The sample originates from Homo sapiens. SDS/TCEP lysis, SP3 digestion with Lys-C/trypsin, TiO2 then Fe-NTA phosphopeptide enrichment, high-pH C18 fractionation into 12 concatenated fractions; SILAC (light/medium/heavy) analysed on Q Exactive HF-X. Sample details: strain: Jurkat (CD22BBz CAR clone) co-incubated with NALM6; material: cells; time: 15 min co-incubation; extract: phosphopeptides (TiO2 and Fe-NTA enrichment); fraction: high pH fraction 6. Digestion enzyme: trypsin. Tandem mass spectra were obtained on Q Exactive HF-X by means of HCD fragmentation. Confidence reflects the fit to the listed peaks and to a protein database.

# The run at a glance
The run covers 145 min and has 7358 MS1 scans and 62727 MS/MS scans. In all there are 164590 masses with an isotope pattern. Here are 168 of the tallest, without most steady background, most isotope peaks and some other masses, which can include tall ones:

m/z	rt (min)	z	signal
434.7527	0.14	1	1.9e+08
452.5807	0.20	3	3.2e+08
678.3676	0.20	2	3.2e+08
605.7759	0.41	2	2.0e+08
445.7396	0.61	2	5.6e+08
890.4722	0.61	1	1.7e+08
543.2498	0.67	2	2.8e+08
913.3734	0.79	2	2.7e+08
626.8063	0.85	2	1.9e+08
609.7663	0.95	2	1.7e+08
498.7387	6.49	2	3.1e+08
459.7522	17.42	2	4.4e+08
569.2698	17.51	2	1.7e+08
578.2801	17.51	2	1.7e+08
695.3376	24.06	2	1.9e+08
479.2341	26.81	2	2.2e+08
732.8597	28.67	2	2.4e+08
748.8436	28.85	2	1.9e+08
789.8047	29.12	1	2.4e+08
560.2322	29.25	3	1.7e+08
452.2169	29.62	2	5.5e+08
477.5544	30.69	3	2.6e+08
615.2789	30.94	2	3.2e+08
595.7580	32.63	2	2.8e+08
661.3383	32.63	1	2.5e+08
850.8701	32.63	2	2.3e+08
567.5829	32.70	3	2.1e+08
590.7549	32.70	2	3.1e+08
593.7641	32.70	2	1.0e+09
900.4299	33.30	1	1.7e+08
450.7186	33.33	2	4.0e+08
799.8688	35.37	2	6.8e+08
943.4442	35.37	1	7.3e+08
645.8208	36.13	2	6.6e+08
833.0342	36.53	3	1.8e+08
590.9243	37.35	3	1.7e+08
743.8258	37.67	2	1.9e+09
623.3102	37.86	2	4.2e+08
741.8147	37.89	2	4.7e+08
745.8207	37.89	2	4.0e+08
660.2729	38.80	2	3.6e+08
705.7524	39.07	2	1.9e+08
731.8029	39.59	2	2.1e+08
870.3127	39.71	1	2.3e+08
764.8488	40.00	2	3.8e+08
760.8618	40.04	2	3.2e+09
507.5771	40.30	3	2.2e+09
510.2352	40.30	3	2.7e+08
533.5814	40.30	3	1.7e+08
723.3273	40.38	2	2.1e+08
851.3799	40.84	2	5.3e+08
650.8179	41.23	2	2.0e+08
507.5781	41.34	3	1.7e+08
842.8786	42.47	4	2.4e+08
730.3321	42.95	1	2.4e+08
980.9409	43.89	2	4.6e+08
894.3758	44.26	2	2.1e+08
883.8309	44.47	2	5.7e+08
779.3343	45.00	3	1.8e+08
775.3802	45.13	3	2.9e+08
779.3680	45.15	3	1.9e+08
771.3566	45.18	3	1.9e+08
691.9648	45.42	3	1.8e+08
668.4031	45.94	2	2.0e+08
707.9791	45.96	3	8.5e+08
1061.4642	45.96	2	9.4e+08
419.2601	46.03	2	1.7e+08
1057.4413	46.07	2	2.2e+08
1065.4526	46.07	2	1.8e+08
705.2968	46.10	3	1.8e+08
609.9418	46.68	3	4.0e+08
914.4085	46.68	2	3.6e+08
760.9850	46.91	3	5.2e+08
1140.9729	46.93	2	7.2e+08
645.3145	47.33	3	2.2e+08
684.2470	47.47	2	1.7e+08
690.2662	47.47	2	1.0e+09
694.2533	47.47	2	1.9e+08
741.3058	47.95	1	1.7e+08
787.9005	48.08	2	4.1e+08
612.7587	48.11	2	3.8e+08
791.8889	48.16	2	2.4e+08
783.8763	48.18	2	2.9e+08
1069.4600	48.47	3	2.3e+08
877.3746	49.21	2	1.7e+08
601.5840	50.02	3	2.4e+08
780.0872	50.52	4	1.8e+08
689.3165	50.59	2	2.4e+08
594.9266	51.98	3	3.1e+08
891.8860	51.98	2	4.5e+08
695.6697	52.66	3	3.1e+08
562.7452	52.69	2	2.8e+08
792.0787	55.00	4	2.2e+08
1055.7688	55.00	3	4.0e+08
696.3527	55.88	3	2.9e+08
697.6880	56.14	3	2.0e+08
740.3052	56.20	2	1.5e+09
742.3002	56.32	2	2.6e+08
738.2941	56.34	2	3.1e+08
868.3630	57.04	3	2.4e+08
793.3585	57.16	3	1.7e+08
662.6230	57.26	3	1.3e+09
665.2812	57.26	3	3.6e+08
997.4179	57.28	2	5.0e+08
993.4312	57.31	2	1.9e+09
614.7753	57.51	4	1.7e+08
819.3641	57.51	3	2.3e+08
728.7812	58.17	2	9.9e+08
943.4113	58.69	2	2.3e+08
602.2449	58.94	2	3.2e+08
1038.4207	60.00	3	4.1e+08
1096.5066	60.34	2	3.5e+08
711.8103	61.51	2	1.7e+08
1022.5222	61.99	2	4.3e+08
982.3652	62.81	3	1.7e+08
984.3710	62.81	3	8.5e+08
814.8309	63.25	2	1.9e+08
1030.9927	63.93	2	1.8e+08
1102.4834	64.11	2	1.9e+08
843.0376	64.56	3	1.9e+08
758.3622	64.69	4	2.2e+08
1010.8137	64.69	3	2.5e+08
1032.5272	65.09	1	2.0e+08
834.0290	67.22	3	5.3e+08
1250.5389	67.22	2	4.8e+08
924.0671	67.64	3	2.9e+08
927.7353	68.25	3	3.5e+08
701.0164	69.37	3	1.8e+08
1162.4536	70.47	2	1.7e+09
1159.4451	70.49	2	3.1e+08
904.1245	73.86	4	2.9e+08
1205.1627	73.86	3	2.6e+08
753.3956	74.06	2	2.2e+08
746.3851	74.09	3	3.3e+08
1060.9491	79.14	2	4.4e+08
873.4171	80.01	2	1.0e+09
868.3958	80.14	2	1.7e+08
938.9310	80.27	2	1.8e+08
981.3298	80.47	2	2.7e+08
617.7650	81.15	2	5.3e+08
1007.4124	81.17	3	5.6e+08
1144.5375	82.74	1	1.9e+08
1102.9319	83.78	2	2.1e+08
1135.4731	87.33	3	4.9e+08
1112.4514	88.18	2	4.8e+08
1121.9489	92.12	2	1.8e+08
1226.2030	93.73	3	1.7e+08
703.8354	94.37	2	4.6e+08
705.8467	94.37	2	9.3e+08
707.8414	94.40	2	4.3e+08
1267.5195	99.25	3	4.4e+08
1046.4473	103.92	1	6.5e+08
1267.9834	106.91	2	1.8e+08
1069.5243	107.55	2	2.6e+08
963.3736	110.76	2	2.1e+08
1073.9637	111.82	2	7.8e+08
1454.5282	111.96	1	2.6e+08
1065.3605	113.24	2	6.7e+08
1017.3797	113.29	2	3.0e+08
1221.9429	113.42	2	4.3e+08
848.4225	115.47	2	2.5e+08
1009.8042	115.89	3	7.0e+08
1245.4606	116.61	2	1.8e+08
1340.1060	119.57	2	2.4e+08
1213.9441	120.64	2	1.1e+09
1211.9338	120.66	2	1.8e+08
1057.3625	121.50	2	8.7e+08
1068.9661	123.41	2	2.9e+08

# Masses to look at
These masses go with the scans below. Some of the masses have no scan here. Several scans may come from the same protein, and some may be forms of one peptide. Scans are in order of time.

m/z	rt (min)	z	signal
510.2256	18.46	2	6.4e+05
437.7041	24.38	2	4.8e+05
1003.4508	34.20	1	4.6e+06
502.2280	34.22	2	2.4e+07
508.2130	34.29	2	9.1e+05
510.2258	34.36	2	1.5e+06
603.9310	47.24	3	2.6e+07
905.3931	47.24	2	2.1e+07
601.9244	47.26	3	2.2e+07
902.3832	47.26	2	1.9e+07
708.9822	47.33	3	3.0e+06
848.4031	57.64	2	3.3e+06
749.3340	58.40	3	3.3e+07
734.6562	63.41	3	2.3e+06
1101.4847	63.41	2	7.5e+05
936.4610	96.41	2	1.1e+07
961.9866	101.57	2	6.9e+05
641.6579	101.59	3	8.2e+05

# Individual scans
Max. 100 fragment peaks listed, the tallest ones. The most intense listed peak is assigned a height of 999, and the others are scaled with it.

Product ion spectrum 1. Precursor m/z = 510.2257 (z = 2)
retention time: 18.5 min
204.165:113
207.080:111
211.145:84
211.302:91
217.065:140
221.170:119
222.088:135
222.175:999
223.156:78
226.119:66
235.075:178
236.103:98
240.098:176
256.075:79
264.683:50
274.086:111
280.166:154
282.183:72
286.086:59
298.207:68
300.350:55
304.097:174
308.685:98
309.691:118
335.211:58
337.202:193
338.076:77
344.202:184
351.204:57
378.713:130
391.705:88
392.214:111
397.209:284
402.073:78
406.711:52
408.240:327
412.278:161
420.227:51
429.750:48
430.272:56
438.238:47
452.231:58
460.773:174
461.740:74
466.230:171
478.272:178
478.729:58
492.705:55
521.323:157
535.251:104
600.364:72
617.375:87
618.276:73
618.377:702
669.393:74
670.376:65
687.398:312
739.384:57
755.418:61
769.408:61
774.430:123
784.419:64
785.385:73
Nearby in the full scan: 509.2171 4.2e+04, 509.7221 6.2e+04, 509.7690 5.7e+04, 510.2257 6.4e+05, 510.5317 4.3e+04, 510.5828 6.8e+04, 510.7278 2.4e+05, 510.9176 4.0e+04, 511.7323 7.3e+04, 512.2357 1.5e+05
ID: M[Oxidation]SS[Phospho]PLADAK[Label:2H(4)] (prob. 0.98)
Explained peaks:
- 204.165: y2-H2O
- 207.080: a2
- 211.145: internal PL
- 217.065: b2-H2O
- 222.175: y2
- 235.075: b2
- 282.183: internal PLA
- 304.097: b3-H3PO4
- 309.691: y6++
- 337.202: y3
- 338.076: b3-CH4SO
- 344.202: y7-H3PO4++
- 397.209: internal PLAD
- 402.073: b3
- 408.240: y4
- 521.323: y5
- 600.364: y6-H2O
- 618.377: y6
- 687.398: y7-H3PO4
- 774.430: y8-H3PO4

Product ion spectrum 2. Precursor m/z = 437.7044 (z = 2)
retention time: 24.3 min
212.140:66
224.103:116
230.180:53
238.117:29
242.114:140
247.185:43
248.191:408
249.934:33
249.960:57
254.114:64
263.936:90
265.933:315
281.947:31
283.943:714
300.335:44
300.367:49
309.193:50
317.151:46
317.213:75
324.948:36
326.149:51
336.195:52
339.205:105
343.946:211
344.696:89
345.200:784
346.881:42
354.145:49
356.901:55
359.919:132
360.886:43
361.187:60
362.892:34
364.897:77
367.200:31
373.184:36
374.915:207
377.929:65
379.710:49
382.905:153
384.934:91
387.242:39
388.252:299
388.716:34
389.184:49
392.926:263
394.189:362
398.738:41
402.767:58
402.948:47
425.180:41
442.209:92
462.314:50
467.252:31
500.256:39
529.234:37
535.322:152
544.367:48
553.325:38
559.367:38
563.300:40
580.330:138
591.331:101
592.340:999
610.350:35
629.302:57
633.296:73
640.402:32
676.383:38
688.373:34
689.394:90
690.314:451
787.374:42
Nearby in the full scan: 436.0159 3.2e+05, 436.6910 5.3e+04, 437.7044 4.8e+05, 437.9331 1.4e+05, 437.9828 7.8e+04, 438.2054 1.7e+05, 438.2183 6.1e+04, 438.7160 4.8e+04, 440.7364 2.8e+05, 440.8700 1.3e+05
ID: SPGFAS[Phospho]PK[Label:2H(4)] (prob. 0.99)
Explained peaks:
- 224.103: b3-H2O
- 230.180: y2-H2O
- 242.114: b3
- 248.191: y2
- 317.151: y5++
- 317.213: y3-H3PO4
- 345.200: y7-H3PO4++
- 361.187: a4
- 388.252: y4-H3PO4
- 388.716: p-H3PO4++
- 389.184: b4
- 394.189: y7++
- 442.209: b5-H2O
- 535.322: y5-H3PO4
- 592.340: y6-H3PO4
- 633.296: y5
- 689.394: y7-H3PO4
- 690.314: y6
- 787.374: y7

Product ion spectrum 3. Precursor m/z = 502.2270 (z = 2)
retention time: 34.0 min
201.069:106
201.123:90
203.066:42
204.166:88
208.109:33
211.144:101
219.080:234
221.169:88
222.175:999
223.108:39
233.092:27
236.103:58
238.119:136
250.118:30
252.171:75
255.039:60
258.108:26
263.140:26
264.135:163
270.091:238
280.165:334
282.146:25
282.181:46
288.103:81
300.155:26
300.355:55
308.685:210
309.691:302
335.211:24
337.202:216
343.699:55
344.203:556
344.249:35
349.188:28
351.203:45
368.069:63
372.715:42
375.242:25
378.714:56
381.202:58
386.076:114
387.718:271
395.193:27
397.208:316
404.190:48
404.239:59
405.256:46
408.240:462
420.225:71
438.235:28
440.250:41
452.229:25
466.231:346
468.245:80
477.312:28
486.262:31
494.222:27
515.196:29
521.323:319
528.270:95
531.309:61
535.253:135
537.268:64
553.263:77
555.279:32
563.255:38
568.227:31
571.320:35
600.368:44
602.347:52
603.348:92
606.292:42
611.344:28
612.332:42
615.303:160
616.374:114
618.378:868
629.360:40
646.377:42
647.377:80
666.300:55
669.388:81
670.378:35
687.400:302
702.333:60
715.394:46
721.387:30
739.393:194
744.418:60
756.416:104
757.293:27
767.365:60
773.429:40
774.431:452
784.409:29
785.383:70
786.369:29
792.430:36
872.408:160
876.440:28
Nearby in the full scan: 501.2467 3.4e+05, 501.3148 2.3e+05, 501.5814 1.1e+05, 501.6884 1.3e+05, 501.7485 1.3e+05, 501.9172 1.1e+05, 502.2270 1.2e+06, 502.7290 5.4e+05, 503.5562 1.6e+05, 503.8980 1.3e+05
Compared with scan 1, this peptide measures about 16.00 Da lighter. Shared peaks include that scan's y2, y3, y4, y5, y6 and y6++. Shifted by that mass: that scan's b2 to 219.080, b3 to 386.076.
ID: MSS[Phospho]PLADAK[Label:2H(4)] (prob. 0.99)
Explained peaks:
- 201.069: b2-H2O
- 204.166: y2-H2O
- 211.144: internal PL
- 219.080: b2
- 222.175: y2
- 255.039: internal SS[Phospho]
- 258.108: internal ADA
- 282.181: internal PLA
- 288.103: b3-H3PO4
- 300.155: internal LAD
- 309.691: y6++
- 337.202: y3
- 344.203: y7-H3PO4++
- 368.069: b3-H2O
- 386.076: b3
- 387.718: y8-H3PO4++
- 397.208: internal PLAD
- 408.240: y4
- 468.245: internal PLADA
- 521.323: y5
- 600.368: y6-H2O
- 618.378: y6
- 687.400: y7-H3PO4
- 767.365: y7-H2O
- 774.431: y8-H3PO4
- 785.383: y7
- 872.408: y8

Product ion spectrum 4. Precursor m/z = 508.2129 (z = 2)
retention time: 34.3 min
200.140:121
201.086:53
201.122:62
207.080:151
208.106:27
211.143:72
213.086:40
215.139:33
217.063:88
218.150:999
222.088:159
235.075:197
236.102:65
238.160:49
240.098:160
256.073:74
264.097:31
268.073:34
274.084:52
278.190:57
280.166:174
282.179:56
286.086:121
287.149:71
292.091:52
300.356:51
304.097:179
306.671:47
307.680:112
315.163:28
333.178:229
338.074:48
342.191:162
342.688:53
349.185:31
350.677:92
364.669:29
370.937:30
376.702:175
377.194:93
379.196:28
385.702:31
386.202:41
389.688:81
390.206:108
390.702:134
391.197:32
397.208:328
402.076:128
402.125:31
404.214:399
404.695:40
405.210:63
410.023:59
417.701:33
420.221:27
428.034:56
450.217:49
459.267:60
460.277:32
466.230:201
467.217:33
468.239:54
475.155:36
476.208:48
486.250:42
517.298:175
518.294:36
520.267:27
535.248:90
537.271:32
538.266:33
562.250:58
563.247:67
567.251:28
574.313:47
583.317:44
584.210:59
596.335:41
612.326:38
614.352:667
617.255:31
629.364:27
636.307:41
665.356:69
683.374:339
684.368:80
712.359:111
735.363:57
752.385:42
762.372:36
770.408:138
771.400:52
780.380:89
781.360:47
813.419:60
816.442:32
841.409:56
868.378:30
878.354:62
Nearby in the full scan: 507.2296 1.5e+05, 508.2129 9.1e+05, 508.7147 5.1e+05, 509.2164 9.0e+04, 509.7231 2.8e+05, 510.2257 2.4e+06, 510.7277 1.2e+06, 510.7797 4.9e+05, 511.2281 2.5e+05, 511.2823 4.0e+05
Relative to scan 1, the neutral mass is about 4.03 Da lighter. Shared peaks include that scan's b2 and b3. Shifted by that mass: that scan's y2 to 218.150, y3 to 333.178, y4 to 404.214, y5 to 517.298, y6 to 614.352.
ID: M[Oxidation]SS[Phospho]PLADAK (prob. 0.99)
Explained peaks:
- 200.140: y2-H2O
- 201.122: y2-NH3
- 207.080: a2
- 211.143: internal PL
- 217.063: b2-H2O
- 218.150: y2
- 235.075: b2
- 304.097: b3-H3PO4
- 307.680: y6++
- 315.163: y3-H2O
- 333.178: y3
- 338.074: b3-CH4SO
- 342.191: y7-H3PO4++
- 385.702: y8-H3PO4++
- 386.202: y4-H2O
- 397.208: internal PLAD
- 402.076: b3
- 404.214: y4
- 517.298: y5
- 596.335: y6-H2O
- 614.352: y6
- 683.374: y7-H3PO4
- 770.408: y8-H3PO4
- 781.360: y7
- 868.378: y8

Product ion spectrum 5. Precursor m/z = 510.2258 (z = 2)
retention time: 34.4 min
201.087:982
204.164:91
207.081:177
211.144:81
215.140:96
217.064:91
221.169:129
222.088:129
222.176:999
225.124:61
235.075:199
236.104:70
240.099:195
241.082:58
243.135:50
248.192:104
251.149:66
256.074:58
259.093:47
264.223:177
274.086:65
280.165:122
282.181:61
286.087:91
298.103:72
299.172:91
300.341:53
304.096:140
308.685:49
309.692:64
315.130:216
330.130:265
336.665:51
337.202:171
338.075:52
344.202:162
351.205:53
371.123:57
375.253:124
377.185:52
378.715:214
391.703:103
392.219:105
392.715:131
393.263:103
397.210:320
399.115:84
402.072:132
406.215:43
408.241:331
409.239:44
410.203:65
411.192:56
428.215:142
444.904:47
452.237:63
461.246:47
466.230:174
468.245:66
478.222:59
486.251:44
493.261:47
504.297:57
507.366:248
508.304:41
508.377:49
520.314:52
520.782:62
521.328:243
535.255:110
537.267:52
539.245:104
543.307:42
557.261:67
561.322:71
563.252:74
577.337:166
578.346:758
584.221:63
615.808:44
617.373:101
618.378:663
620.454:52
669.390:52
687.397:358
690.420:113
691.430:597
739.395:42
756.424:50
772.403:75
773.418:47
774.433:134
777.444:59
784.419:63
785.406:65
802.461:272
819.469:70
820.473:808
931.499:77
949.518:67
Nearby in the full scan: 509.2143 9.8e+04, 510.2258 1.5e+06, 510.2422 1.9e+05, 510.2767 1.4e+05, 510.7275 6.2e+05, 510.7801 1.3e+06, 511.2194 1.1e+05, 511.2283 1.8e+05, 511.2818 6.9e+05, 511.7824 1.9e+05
Same precursor as scan 1, but 16 min later. Shared peaks include that scan's b2, b3, y2, y3, y4, y5, y6 and y6++.
ID: M[Oxidation]SS[Phospho]PLADAK[Label:2H(4)] (prob. 0.98)
Explained peaks:
- 204.164: y2-H2O
- 207.081: a2
- 217.064: b2-H2O
- 222.176: y2
- 235.075: b2
- 282.181: internal PLA
- 304.096: b3-H3PO4
- 309.692: y6++
- 337.202: y3
- 338.075: b3-CH4SO
- 344.202: y7-H3PO4++
- 397.210: internal PLAD
- 402.072: b3
- 408.241: y4
- 468.245: internal PLADA
- 504.297: y5-NH3
- 521.328: y5
- 618.378: y6
- 687.397: y7-H3PO4
- 774.433: y8-H3PO4

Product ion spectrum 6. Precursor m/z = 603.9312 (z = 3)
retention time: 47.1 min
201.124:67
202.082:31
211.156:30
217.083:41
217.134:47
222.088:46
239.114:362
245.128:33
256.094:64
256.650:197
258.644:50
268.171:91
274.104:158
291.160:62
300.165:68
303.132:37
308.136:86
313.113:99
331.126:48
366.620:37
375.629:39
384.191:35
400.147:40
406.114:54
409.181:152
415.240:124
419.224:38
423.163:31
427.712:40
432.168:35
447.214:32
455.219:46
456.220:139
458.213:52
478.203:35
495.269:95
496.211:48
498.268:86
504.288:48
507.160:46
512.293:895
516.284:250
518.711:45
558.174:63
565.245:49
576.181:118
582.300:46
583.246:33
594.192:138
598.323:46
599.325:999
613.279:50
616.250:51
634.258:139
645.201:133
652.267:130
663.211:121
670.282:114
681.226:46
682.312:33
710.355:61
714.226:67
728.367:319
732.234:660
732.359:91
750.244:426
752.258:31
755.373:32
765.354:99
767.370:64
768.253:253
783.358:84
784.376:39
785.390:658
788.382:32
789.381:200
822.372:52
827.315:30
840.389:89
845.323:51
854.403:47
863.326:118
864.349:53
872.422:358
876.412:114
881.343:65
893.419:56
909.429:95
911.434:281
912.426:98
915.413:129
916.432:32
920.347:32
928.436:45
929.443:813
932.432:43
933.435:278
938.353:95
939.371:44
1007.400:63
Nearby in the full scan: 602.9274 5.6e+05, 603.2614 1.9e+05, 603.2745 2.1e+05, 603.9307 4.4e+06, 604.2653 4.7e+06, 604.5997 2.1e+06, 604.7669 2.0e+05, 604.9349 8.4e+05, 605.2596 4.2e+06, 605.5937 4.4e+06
ID: THS[Phospho]TSSSLGSGESPFSR[Label:13C(6)] (prob. 0.98)
Explained peaks:
- 201.124: internal SL
- 202.082: internal GSG
- 217.083: internal ES
- 217.134: internal PF-CO
- 239.114: b2
- 245.128: internal PF
- 256.094: internal SGE-H2O
- 256.650: y4++
- 268.171: y2
- 274.104: internal SGE
- 291.160: y5-H2O++
- 300.165: y5++
- 308.136: b3-H3PO4
- 331.126: internal GSGE
- 375.629: b7-H2O++
- 384.191: y7-H2O++
- 406.114: b3
- 409.181: b4-H3PO4
- 415.240: y3
- 427.712: y8-H2O++
- 432.168: b8-H2O++
- 456.220: y9-H2O++
- 495.269: y4-NH3
- 496.211: b5-H3PO4
- 507.160: b4
- 512.293: y4
- 576.181: b5-H2O
- 582.300: y5-NH3
- 583.246: b6-H3PO4
- 594.192: b5
- 599.325: y5
- 663.211: b6-H2O
- 670.282: b7-H3PO4
- 681.226: b6
- 710.355: y6-H2O
- 728.367: y6
- 750.244: b7-H2O
- 768.253: b7
- 783.358: b8-H3PO4
- 785.390: y7
- 840.389: b9-H3PO4
- 854.403: y8-H2O
- 863.326: b8-H2O
- 872.422: y8
- 881.343: b8
- 911.434: y9-H2O
- 920.347: b9-H2O
- 929.443: y9

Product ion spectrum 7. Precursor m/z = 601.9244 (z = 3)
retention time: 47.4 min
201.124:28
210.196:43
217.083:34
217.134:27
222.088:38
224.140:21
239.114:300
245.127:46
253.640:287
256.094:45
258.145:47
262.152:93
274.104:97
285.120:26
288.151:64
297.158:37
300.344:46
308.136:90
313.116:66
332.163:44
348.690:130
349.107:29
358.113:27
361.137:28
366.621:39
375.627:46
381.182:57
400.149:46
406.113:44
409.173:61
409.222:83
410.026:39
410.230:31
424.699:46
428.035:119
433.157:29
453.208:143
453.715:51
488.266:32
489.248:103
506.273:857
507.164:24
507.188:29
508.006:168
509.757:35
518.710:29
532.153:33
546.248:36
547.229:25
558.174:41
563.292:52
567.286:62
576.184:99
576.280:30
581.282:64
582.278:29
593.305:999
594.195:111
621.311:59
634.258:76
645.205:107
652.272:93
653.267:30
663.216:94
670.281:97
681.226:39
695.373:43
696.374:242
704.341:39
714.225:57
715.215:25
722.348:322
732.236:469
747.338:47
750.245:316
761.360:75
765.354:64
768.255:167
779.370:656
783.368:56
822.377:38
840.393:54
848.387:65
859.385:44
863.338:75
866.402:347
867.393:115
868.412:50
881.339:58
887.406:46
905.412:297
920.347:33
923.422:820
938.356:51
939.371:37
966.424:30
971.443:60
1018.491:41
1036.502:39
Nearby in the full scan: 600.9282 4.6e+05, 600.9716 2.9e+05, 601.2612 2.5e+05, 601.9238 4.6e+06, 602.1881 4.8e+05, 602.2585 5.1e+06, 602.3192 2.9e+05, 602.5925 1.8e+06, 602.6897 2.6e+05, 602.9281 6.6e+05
Relative to scan 6, the neutral mass is about 6.02 Da lighter. The peaks in common include that scan's b2, b3, b4, b5, b6, b7 and b8. Shifted by that mass, divided by the ion's charge: scan 6's y2 to 262.152, y3 to 409.222, y4 to 506.273, y4++ to 253.640, y5 to 593.305.
ID: THS[Phospho]TSSSLGSGESPFSR (prob. 0.98)
Explained peaks:
- 201.124: internal SL
- 217.083: internal ES
- 239.114: b2
- 245.127: y2-NH3
- 253.640: y4++
- 256.094: internal SGE-H2O
- 258.145: internal SLG
- 262.152: y2
- 274.104: internal SGE
- 288.151: y5-H2O++
- 297.158: y5++
- 308.136: b3-H3PO4
- 332.163: internal SPF
- 361.137: internal SGES
- 375.627: b7-H2O++
- 381.182: y7-H2O++
- 406.113: b3
- 409.222: y3
- 424.699: y8-H2O++
- 453.208: y9-H2O++
- 488.266: y4-H2O
- 489.248: y4-NH3
- 506.273: y4
- 507.164: b4
- 509.757: y10-H2O++
- 576.184: b5-H2O
- 576.280: y5-NH3
- 593.305: y5
- 594.195: b5
- 663.216: b6-H2O
- 670.281: b7-H3PO4
- 681.226: b6
- 704.341: y6-H2O
- 722.348: y6
- 750.245: b7-H2O
- 761.360: y7-H2O
- 768.255: b7
- 779.370: y7
- 783.368: b8-H3PO4
- 840.393: b9-H3PO4
- 848.387: y8-H2O
- 863.338: b8-H2O
- 866.402: y8
- 881.339: b8
- 905.412: y9-H2O
- 920.347: b9-H2O
- 923.422: y9
- 938.356: b9
- 1018.491: y10-H2O
- 1036.502: y10

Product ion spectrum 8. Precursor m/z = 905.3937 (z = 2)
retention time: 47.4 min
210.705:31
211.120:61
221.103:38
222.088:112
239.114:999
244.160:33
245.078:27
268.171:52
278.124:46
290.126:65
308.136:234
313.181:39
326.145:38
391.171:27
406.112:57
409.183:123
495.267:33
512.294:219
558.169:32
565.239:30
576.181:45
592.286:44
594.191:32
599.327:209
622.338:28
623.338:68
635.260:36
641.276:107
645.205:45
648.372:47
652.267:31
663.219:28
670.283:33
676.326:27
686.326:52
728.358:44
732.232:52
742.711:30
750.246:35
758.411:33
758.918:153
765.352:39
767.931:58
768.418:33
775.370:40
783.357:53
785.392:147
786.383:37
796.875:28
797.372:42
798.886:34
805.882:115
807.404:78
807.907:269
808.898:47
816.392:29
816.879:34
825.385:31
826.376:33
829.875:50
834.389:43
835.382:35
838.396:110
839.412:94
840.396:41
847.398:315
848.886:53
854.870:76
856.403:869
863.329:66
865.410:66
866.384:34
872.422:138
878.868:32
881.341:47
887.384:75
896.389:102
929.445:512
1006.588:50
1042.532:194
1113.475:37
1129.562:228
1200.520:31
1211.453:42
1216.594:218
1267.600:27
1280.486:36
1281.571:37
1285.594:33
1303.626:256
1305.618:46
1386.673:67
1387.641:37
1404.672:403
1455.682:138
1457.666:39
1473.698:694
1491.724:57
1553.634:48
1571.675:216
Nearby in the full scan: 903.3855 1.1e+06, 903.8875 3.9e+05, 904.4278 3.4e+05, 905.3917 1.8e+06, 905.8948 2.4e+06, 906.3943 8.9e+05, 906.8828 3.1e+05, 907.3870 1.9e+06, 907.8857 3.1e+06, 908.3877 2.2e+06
The same neutral mass as scan 6, at another charge and at about the same time. Recurring here: that scan's b5, b8, y2, y4, y5, y7, y8 and y9.
ID: THS[Phospho]TSSSLGSGESPFSR[Label:13C(6)] (prob. 0.95)
Explained peaks:
- 211.120: a2
- 221.103: b2-H2O
- 239.114: b2
- 268.171: y2
- 308.136: b3-H3PO4
- 406.112: b3
- 409.183: b4-H3PO4
- 495.267: y4-NH3
- 512.294: y4
- 576.181: b5-H2O
- 594.191: b5
- 599.327: y5
- 663.219: b6-H2O
- 670.283: b7-H3PO4
- 750.246: b7-H2O
- 783.357: b8-H3PO4
- 785.392: y7
- 805.882: y16-H3PO4++
- 854.870: y16++
- 856.403: p-H3PO4++
- 863.329: b8-H2O
- 872.422: y8
- 881.341: b8
- 896.389: p-H2O++
- 929.445: y9
- 1042.532: y10
- 1113.475: b12-H3PO4
- 1129.562: y11
- 1200.520: b13-H3PO4
- 1211.453: b12
- 1216.594: y12
- 1280.486: b13-H2O
- 1303.626: y13
- 1386.673: y14-H2O
- 1387.641: y14-NH3
- 1404.672: y14
- 1473.698: y15-H3PO4
- 1571.675: y15

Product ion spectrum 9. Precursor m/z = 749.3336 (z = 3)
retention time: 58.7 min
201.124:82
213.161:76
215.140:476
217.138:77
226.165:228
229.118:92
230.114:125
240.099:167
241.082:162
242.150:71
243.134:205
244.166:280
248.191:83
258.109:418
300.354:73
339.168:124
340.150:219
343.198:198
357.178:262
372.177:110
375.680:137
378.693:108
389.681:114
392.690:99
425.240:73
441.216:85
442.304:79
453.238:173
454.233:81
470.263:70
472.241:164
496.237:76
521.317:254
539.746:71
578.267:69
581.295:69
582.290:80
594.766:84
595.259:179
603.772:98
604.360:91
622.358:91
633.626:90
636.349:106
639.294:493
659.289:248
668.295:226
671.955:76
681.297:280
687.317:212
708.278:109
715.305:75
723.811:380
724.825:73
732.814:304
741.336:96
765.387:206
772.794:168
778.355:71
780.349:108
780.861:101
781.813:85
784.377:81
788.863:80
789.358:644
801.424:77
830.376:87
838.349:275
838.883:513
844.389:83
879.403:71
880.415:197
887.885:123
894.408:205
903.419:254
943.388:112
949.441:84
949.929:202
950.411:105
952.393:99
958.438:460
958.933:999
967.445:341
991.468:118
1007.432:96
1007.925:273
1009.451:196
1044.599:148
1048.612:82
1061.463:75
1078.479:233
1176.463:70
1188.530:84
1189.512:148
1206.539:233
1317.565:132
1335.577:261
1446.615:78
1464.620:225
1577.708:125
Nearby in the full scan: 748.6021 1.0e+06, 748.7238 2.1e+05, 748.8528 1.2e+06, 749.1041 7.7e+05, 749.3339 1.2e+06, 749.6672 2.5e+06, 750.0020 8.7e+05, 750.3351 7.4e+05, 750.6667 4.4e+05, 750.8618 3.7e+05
ID: none found

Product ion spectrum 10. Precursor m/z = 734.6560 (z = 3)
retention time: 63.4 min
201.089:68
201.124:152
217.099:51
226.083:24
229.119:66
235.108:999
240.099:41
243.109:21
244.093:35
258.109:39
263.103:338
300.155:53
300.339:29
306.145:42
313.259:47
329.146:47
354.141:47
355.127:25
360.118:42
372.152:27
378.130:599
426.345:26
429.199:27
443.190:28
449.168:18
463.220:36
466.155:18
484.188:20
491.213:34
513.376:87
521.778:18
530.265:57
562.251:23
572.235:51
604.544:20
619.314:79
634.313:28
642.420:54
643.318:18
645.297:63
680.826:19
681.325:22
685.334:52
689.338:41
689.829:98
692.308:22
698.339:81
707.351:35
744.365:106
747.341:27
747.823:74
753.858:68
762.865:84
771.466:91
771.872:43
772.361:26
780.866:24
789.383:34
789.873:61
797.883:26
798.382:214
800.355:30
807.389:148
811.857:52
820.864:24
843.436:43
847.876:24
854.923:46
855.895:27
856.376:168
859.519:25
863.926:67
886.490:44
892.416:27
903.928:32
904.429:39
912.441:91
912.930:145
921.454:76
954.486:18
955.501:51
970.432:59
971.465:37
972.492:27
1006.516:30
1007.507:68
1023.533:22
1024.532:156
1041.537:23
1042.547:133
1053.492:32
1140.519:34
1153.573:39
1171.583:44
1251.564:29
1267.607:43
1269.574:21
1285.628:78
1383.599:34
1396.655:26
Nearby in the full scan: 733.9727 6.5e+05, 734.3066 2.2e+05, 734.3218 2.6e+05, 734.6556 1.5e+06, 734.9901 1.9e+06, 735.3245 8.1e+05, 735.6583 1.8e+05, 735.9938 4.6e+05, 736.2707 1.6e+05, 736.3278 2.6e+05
ID: DFDIAEQNESS[Phospho]DEESLR[Label:13C(6)]K[Label:2H(4)] (prob. 0.95)
Explained peaks:
- 201.089: internal AE
- 201.124: internal SL
- 226.083: internal NE-H2O
- 229.119: internal DI
- 235.108: a2
- 240.099: internal EQ-H2O
- 243.109: internal QN
- 244.093: internal NE
- 258.109: internal EQ
- 263.103: b2
- 300.155: internal DIA
- 313.259: y2
- 329.146: internal AEQ
- 354.141: internal EQN-H2O
- 360.118: b3-H2O
- 372.152: internal EQN
- 378.130: b3
- 426.345: y3
- 429.199: internal DIAE
- 443.190: internal AEQN
- 463.220: a4
- 491.213: b4
- 513.376: y4
- 521.778: y9-H3PO4++
- 562.251: b5
- 642.420: y5
- 643.318: y11-H3PO4++
- 692.308: y11++
- 707.351: y12-H3PO4++
- 747.341: y12-H2O++
- 747.823: y12-NH3++
- 771.466: y6
- 771.872: y13-H3PO4++
- 807.389: y14-H3PO4++
- 811.857: y13-H2O++
- 820.864: y13++
- 856.376: y14++
- 863.926: y15-H3PO4++
- 886.490: y7
- 912.930: y15++
- 921.454: y16-H3PO4++
- 955.501: y8-H3PO4
- 970.432: y16++
- 1042.547: y9-H3PO4
- 1053.492: y8
- 1140.519: y9
- 1171.583: y10-H3PO4
- 1251.564: y10-H2O
- 1269.574: y10
- 1285.628: y11-H3PO4
- 1383.599: y11

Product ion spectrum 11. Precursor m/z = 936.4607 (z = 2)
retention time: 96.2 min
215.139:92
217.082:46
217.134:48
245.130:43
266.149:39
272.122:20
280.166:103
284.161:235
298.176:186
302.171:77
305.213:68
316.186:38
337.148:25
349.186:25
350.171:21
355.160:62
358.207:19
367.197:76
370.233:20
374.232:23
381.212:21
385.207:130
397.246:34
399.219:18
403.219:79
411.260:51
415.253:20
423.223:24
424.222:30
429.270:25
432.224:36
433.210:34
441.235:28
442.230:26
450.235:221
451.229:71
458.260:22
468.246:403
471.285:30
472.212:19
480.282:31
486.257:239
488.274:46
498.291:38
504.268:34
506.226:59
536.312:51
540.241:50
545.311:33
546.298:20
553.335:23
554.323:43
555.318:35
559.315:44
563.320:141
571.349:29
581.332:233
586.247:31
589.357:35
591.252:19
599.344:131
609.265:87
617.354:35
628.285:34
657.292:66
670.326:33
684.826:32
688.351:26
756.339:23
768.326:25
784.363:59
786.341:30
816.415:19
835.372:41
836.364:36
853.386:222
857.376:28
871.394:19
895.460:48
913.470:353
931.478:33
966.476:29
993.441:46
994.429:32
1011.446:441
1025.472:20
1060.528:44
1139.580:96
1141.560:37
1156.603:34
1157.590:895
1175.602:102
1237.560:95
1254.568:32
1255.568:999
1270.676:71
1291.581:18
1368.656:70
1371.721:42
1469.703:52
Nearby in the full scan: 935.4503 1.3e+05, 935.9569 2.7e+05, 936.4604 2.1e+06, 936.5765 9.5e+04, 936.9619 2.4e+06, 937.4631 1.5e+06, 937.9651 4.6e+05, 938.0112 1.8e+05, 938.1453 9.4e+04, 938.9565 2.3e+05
ID: STLTTLPFPGAEANS[Phospho]PGK[Label:2H(4)] (prob. 0.99)
Explained peaks:
- 215.139: internal TL
- 217.134: internal PF-CO
- 245.130: internal PF
- 272.122: internal AEA
- 284.161: b3-H2O
- 298.176: internal TLT-H2O
- 302.171: b3
- 305.213: y3
- 316.186: internal TLT
- 355.160: internal PGAE
- 374.232: y4-H3PO4
- 385.207: b4-H2O
- 403.219: b4
- 429.270: internal LTTL
- 472.212: y4
- 486.257: b5-H2O
- 488.274: y5-H3PO4
- 504.268: b5
- 506.226: y10++
- 540.241: internal PGAEAN
- 559.315: y6-H3PO4
- 586.247: y5
- 589.357: a6
- 599.344: b6-H2O
- 617.354: b6
- 628.285: y12++
- 657.292: y6
- 684.826: y13++
- 688.351: y7-H3PO4
- 768.326: y7-H2O
- 786.341: y7
- 816.415: y9-H3PO4
- 857.376: y8
- 913.470: y10-H3PO4
- 993.441: y10-H2O
- 994.429: y10-NH3
- 1011.446: y10
- 1060.528: y11-H3PO4
- 1157.590: y12-H3PO4
- 1237.560: y12-H2O
- 1255.568: y12
- 1270.676: y13-H3PO4
- 1368.656: y13
- 1371.721: y14-H3PO4
- 1469.703: y14

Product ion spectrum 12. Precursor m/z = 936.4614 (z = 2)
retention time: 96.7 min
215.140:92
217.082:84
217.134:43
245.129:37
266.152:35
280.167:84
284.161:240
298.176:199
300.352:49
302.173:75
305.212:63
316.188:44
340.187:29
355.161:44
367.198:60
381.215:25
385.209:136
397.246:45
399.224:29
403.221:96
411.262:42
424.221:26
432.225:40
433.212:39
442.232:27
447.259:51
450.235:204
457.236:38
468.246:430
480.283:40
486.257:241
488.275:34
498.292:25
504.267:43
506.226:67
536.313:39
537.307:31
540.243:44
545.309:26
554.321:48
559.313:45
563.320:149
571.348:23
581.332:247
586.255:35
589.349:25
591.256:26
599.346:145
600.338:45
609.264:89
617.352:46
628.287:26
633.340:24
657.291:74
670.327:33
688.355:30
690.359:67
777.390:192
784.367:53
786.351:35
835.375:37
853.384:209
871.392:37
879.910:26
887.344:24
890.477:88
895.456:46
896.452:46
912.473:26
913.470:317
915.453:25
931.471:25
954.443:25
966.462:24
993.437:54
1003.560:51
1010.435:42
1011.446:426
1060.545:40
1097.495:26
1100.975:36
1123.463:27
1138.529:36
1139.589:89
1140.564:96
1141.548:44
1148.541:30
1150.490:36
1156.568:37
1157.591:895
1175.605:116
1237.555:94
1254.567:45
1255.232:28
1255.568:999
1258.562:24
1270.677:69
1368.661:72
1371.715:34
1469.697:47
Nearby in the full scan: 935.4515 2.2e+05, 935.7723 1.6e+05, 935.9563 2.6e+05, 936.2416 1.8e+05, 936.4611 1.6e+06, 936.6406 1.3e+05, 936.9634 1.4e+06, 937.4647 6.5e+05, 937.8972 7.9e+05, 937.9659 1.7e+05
The same precursor as scan 11 and at about the same time. Recurring here: scan 11's y5, y6, y10, y10++, y12, y12++, y13 and y14.
ID: STLTTLPFPGAEANS[Phospho]PGK[Label:2H(4)] (prob. 0.99)
Explained peaks:
- 215.140: internal TL
- 217.134: internal PF-CO
- 245.129: internal PF
- 284.161: b3-H2O
- 298.176: internal TLT-H2O
- 302.173: b3
- 305.212: y3
- 316.188: internal TLT
- 355.161: internal PGAE
- 385.209: b4-H2O
- 403.221: b4
- 457.236: y10-H3PO4++
- 486.257: b5-H2O
- 488.275: y5-H3PO4
- 504.267: b5
- 506.226: y10++
- 540.243: internal PGAEAN
- 559.313: y6-H3PO4
- 586.255: y5
- 599.346: b6-H2O
- 617.352: b6
- 628.287: y12++
- 657.291: y6
- 688.355: y7-H3PO4
- 913.470: y10-H3PO4
- 993.437: y10-H2O
- 1011.446: y10
- 1060.545: y11-H3PO4
- 1157.591: y12-H3PO4
- 1237.555: y12-H2O
- 1255.568: y12
- 1270.677: y13-H3PO4
- 1368.661: y13
- 1371.715: y14-H3PO4
- 1469.697: y14

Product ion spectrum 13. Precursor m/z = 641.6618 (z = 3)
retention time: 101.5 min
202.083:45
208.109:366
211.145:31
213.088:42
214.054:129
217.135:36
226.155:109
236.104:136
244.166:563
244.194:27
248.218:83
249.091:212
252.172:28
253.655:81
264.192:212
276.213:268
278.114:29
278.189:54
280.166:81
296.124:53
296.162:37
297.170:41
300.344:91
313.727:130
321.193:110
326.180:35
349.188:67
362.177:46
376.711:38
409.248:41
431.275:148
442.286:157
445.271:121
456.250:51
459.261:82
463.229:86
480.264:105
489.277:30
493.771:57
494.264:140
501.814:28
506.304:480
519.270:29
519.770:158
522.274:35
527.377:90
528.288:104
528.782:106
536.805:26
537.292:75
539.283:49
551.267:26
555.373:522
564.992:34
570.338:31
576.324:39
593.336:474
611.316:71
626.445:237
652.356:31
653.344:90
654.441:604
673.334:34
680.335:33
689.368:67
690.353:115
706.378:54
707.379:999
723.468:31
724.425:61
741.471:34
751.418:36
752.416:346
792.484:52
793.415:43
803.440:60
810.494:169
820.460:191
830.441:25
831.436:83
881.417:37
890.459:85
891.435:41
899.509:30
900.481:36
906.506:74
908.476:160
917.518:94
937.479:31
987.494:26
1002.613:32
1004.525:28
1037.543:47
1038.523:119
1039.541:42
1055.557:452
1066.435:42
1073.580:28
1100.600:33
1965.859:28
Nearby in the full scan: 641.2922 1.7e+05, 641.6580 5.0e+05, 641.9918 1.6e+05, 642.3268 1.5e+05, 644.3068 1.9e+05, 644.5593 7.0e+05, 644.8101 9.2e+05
ID: R[Label:13C(6)]IPS[Phospho]IVSS[Phospho]PLNSPLDR[Label:13C(6)] (prob. 0.90)
Explained peaks:
- 202.083: internal NS
- 211.145: internal IP
- 248.218: a2
- 253.655: y4++
- 276.213: b2
- 278.189: b5-H3PO4++
- 296.162: y2
- 297.170: y5++
- 376.711: b6++
- 409.248: y3
- 442.286: b4-H3PO4
- 459.261: y8++
- 489.277: y4-NH3
- 493.771: y9-H3PO4++
- 506.304: y4
- 537.292: y10-H3PO4++
- 555.373: b5-H3PO4
- 593.336: y5
- 653.344: b5
- 654.441: b6-H3PO4
- 689.368: y6-H2O
- 690.353: y6-NH3
- 707.379: y6
- 724.425: a6
- 741.471: b7-H3PO4
- 752.416: b6
- 803.440: y7-NH3
- 820.460: y7
- 899.509: y8-H2O
- 900.481: y8-NH3
- 908.476: b8-H3PO4
- 917.518: y8
- 1073.580: y10-H3PO4

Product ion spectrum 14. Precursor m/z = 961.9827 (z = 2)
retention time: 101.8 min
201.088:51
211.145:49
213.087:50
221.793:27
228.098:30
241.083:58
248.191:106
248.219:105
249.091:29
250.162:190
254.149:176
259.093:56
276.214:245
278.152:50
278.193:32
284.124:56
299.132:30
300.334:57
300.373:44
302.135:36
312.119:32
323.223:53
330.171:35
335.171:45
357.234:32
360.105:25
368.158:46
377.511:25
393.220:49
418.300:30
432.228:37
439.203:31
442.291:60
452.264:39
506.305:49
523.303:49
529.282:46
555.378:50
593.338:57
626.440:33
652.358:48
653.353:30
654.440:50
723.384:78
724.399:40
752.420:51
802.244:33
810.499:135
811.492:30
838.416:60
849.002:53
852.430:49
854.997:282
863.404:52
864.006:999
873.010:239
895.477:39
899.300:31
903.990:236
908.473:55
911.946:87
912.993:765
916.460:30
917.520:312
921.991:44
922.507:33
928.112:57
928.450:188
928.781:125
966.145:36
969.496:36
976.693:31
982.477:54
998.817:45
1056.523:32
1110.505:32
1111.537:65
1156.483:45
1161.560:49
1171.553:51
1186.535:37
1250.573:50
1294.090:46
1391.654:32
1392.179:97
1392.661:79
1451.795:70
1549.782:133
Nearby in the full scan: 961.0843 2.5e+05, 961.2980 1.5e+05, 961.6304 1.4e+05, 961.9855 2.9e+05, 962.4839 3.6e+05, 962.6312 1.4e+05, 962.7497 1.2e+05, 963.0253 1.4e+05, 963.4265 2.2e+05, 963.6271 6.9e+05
The same neutral mass as scan 13, in a different charge state and at about the same time. The peaks in common include scan 13's b2, b5, b6, y4, y5 and y8.
ID: R[Label:13C(6)]IPS[Phospho]IVSS[Phospho]PLNSPLDR[Label:13C(6)] (prob. 0.80) / R[Label:13C(6)]IPS[Phospho]IVS[Phospho]SPLNSPLDR[Label:13C(6)] (prob. 0.10)
Same sequence; the site is what is uncertain.
Explained peaks for the first candidate:
- 248.219: a2
- 276.214: b2
- 442.291: b4-H3PO4
- 506.305: y4
- 555.378: b5-H3PO4
- 593.338: y5
- 653.353: b5
- 654.440: b6-H3PO4
- 752.420: b6
- 863.404: b15-NH3++
- 908.473: b8-H3PO4
- 912.993: p-H3PO4++
- 917.520: y8
- 1171.553: y10
- 1549.782: y14-H3PO4

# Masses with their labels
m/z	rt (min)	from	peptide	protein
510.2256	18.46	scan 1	M[Oxidation]SS[Phospho]PLADAK[Label:2H(4)]	NUP153
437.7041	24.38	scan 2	SPGFAS[Phospho]PK[Label:2H(4)]	NUP153
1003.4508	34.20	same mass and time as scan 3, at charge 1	MSS[Phospho]PLADAK[Label:2H(4)]	NUP153
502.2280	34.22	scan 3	MSS[Phospho]PLADAK[Label:2H(4)]	NUP153
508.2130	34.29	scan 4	M[Oxidation]SS[Phospho]PLADAK	NUP153
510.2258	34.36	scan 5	M[Oxidation]SS[Phospho]PLADAK[Label:2H(4)]	NUP153
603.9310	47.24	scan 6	THS[Phospho]TSSSLGSGESPFSR[Label:13C(6)]	NDRG3
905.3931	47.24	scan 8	THS[Phospho]TSSSLGSGESPFSR[Label:13C(6)]	NDRG3
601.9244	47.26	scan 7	THS[Phospho]TSSSLGSGESPFSR	NDRG3
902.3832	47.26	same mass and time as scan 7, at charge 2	THS[Phospho]TSSSLGSGESPFSR	NDRG3
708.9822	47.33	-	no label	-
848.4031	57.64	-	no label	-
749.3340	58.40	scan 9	no label	-
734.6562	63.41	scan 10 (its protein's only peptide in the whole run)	DFDIAEQNESS[Phospho]DEESLR[Label:13C(6)]K[Label:2H(4)]	DNAJC1 (rests on one peptide)
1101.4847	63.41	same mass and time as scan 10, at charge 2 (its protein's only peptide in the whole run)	DFDIAEQNESS[Phospho]DEESLR[Label:13C(6)]K[Label:2H(4)]	DNAJC1 (rests on one peptide)
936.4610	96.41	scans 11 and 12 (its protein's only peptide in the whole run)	STLTTLPFPGAEANS[Phospho]PGK[Label:2H(4)]	MACIR (rests on one peptide)
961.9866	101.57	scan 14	R[Label:13C(6)]IPS[Phospho]IVSS[Phospho]PLNSPLDR[Label:13C(6)] (site uncertain)	NUP153
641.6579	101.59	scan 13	R[Label:13C(6)]IPS[Phospho]IVSS[Phospho]PLNSPLDR[Label:13C(6)]	NUP153

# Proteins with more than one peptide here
- Scans 1, 2, 3, 4, 5, 13 and 14: 3 peptides of Nuclear pore complex protein Nup153 (NUP153, P49790). These scans cover residues 318-342 and 614-621 of its 1475 residues.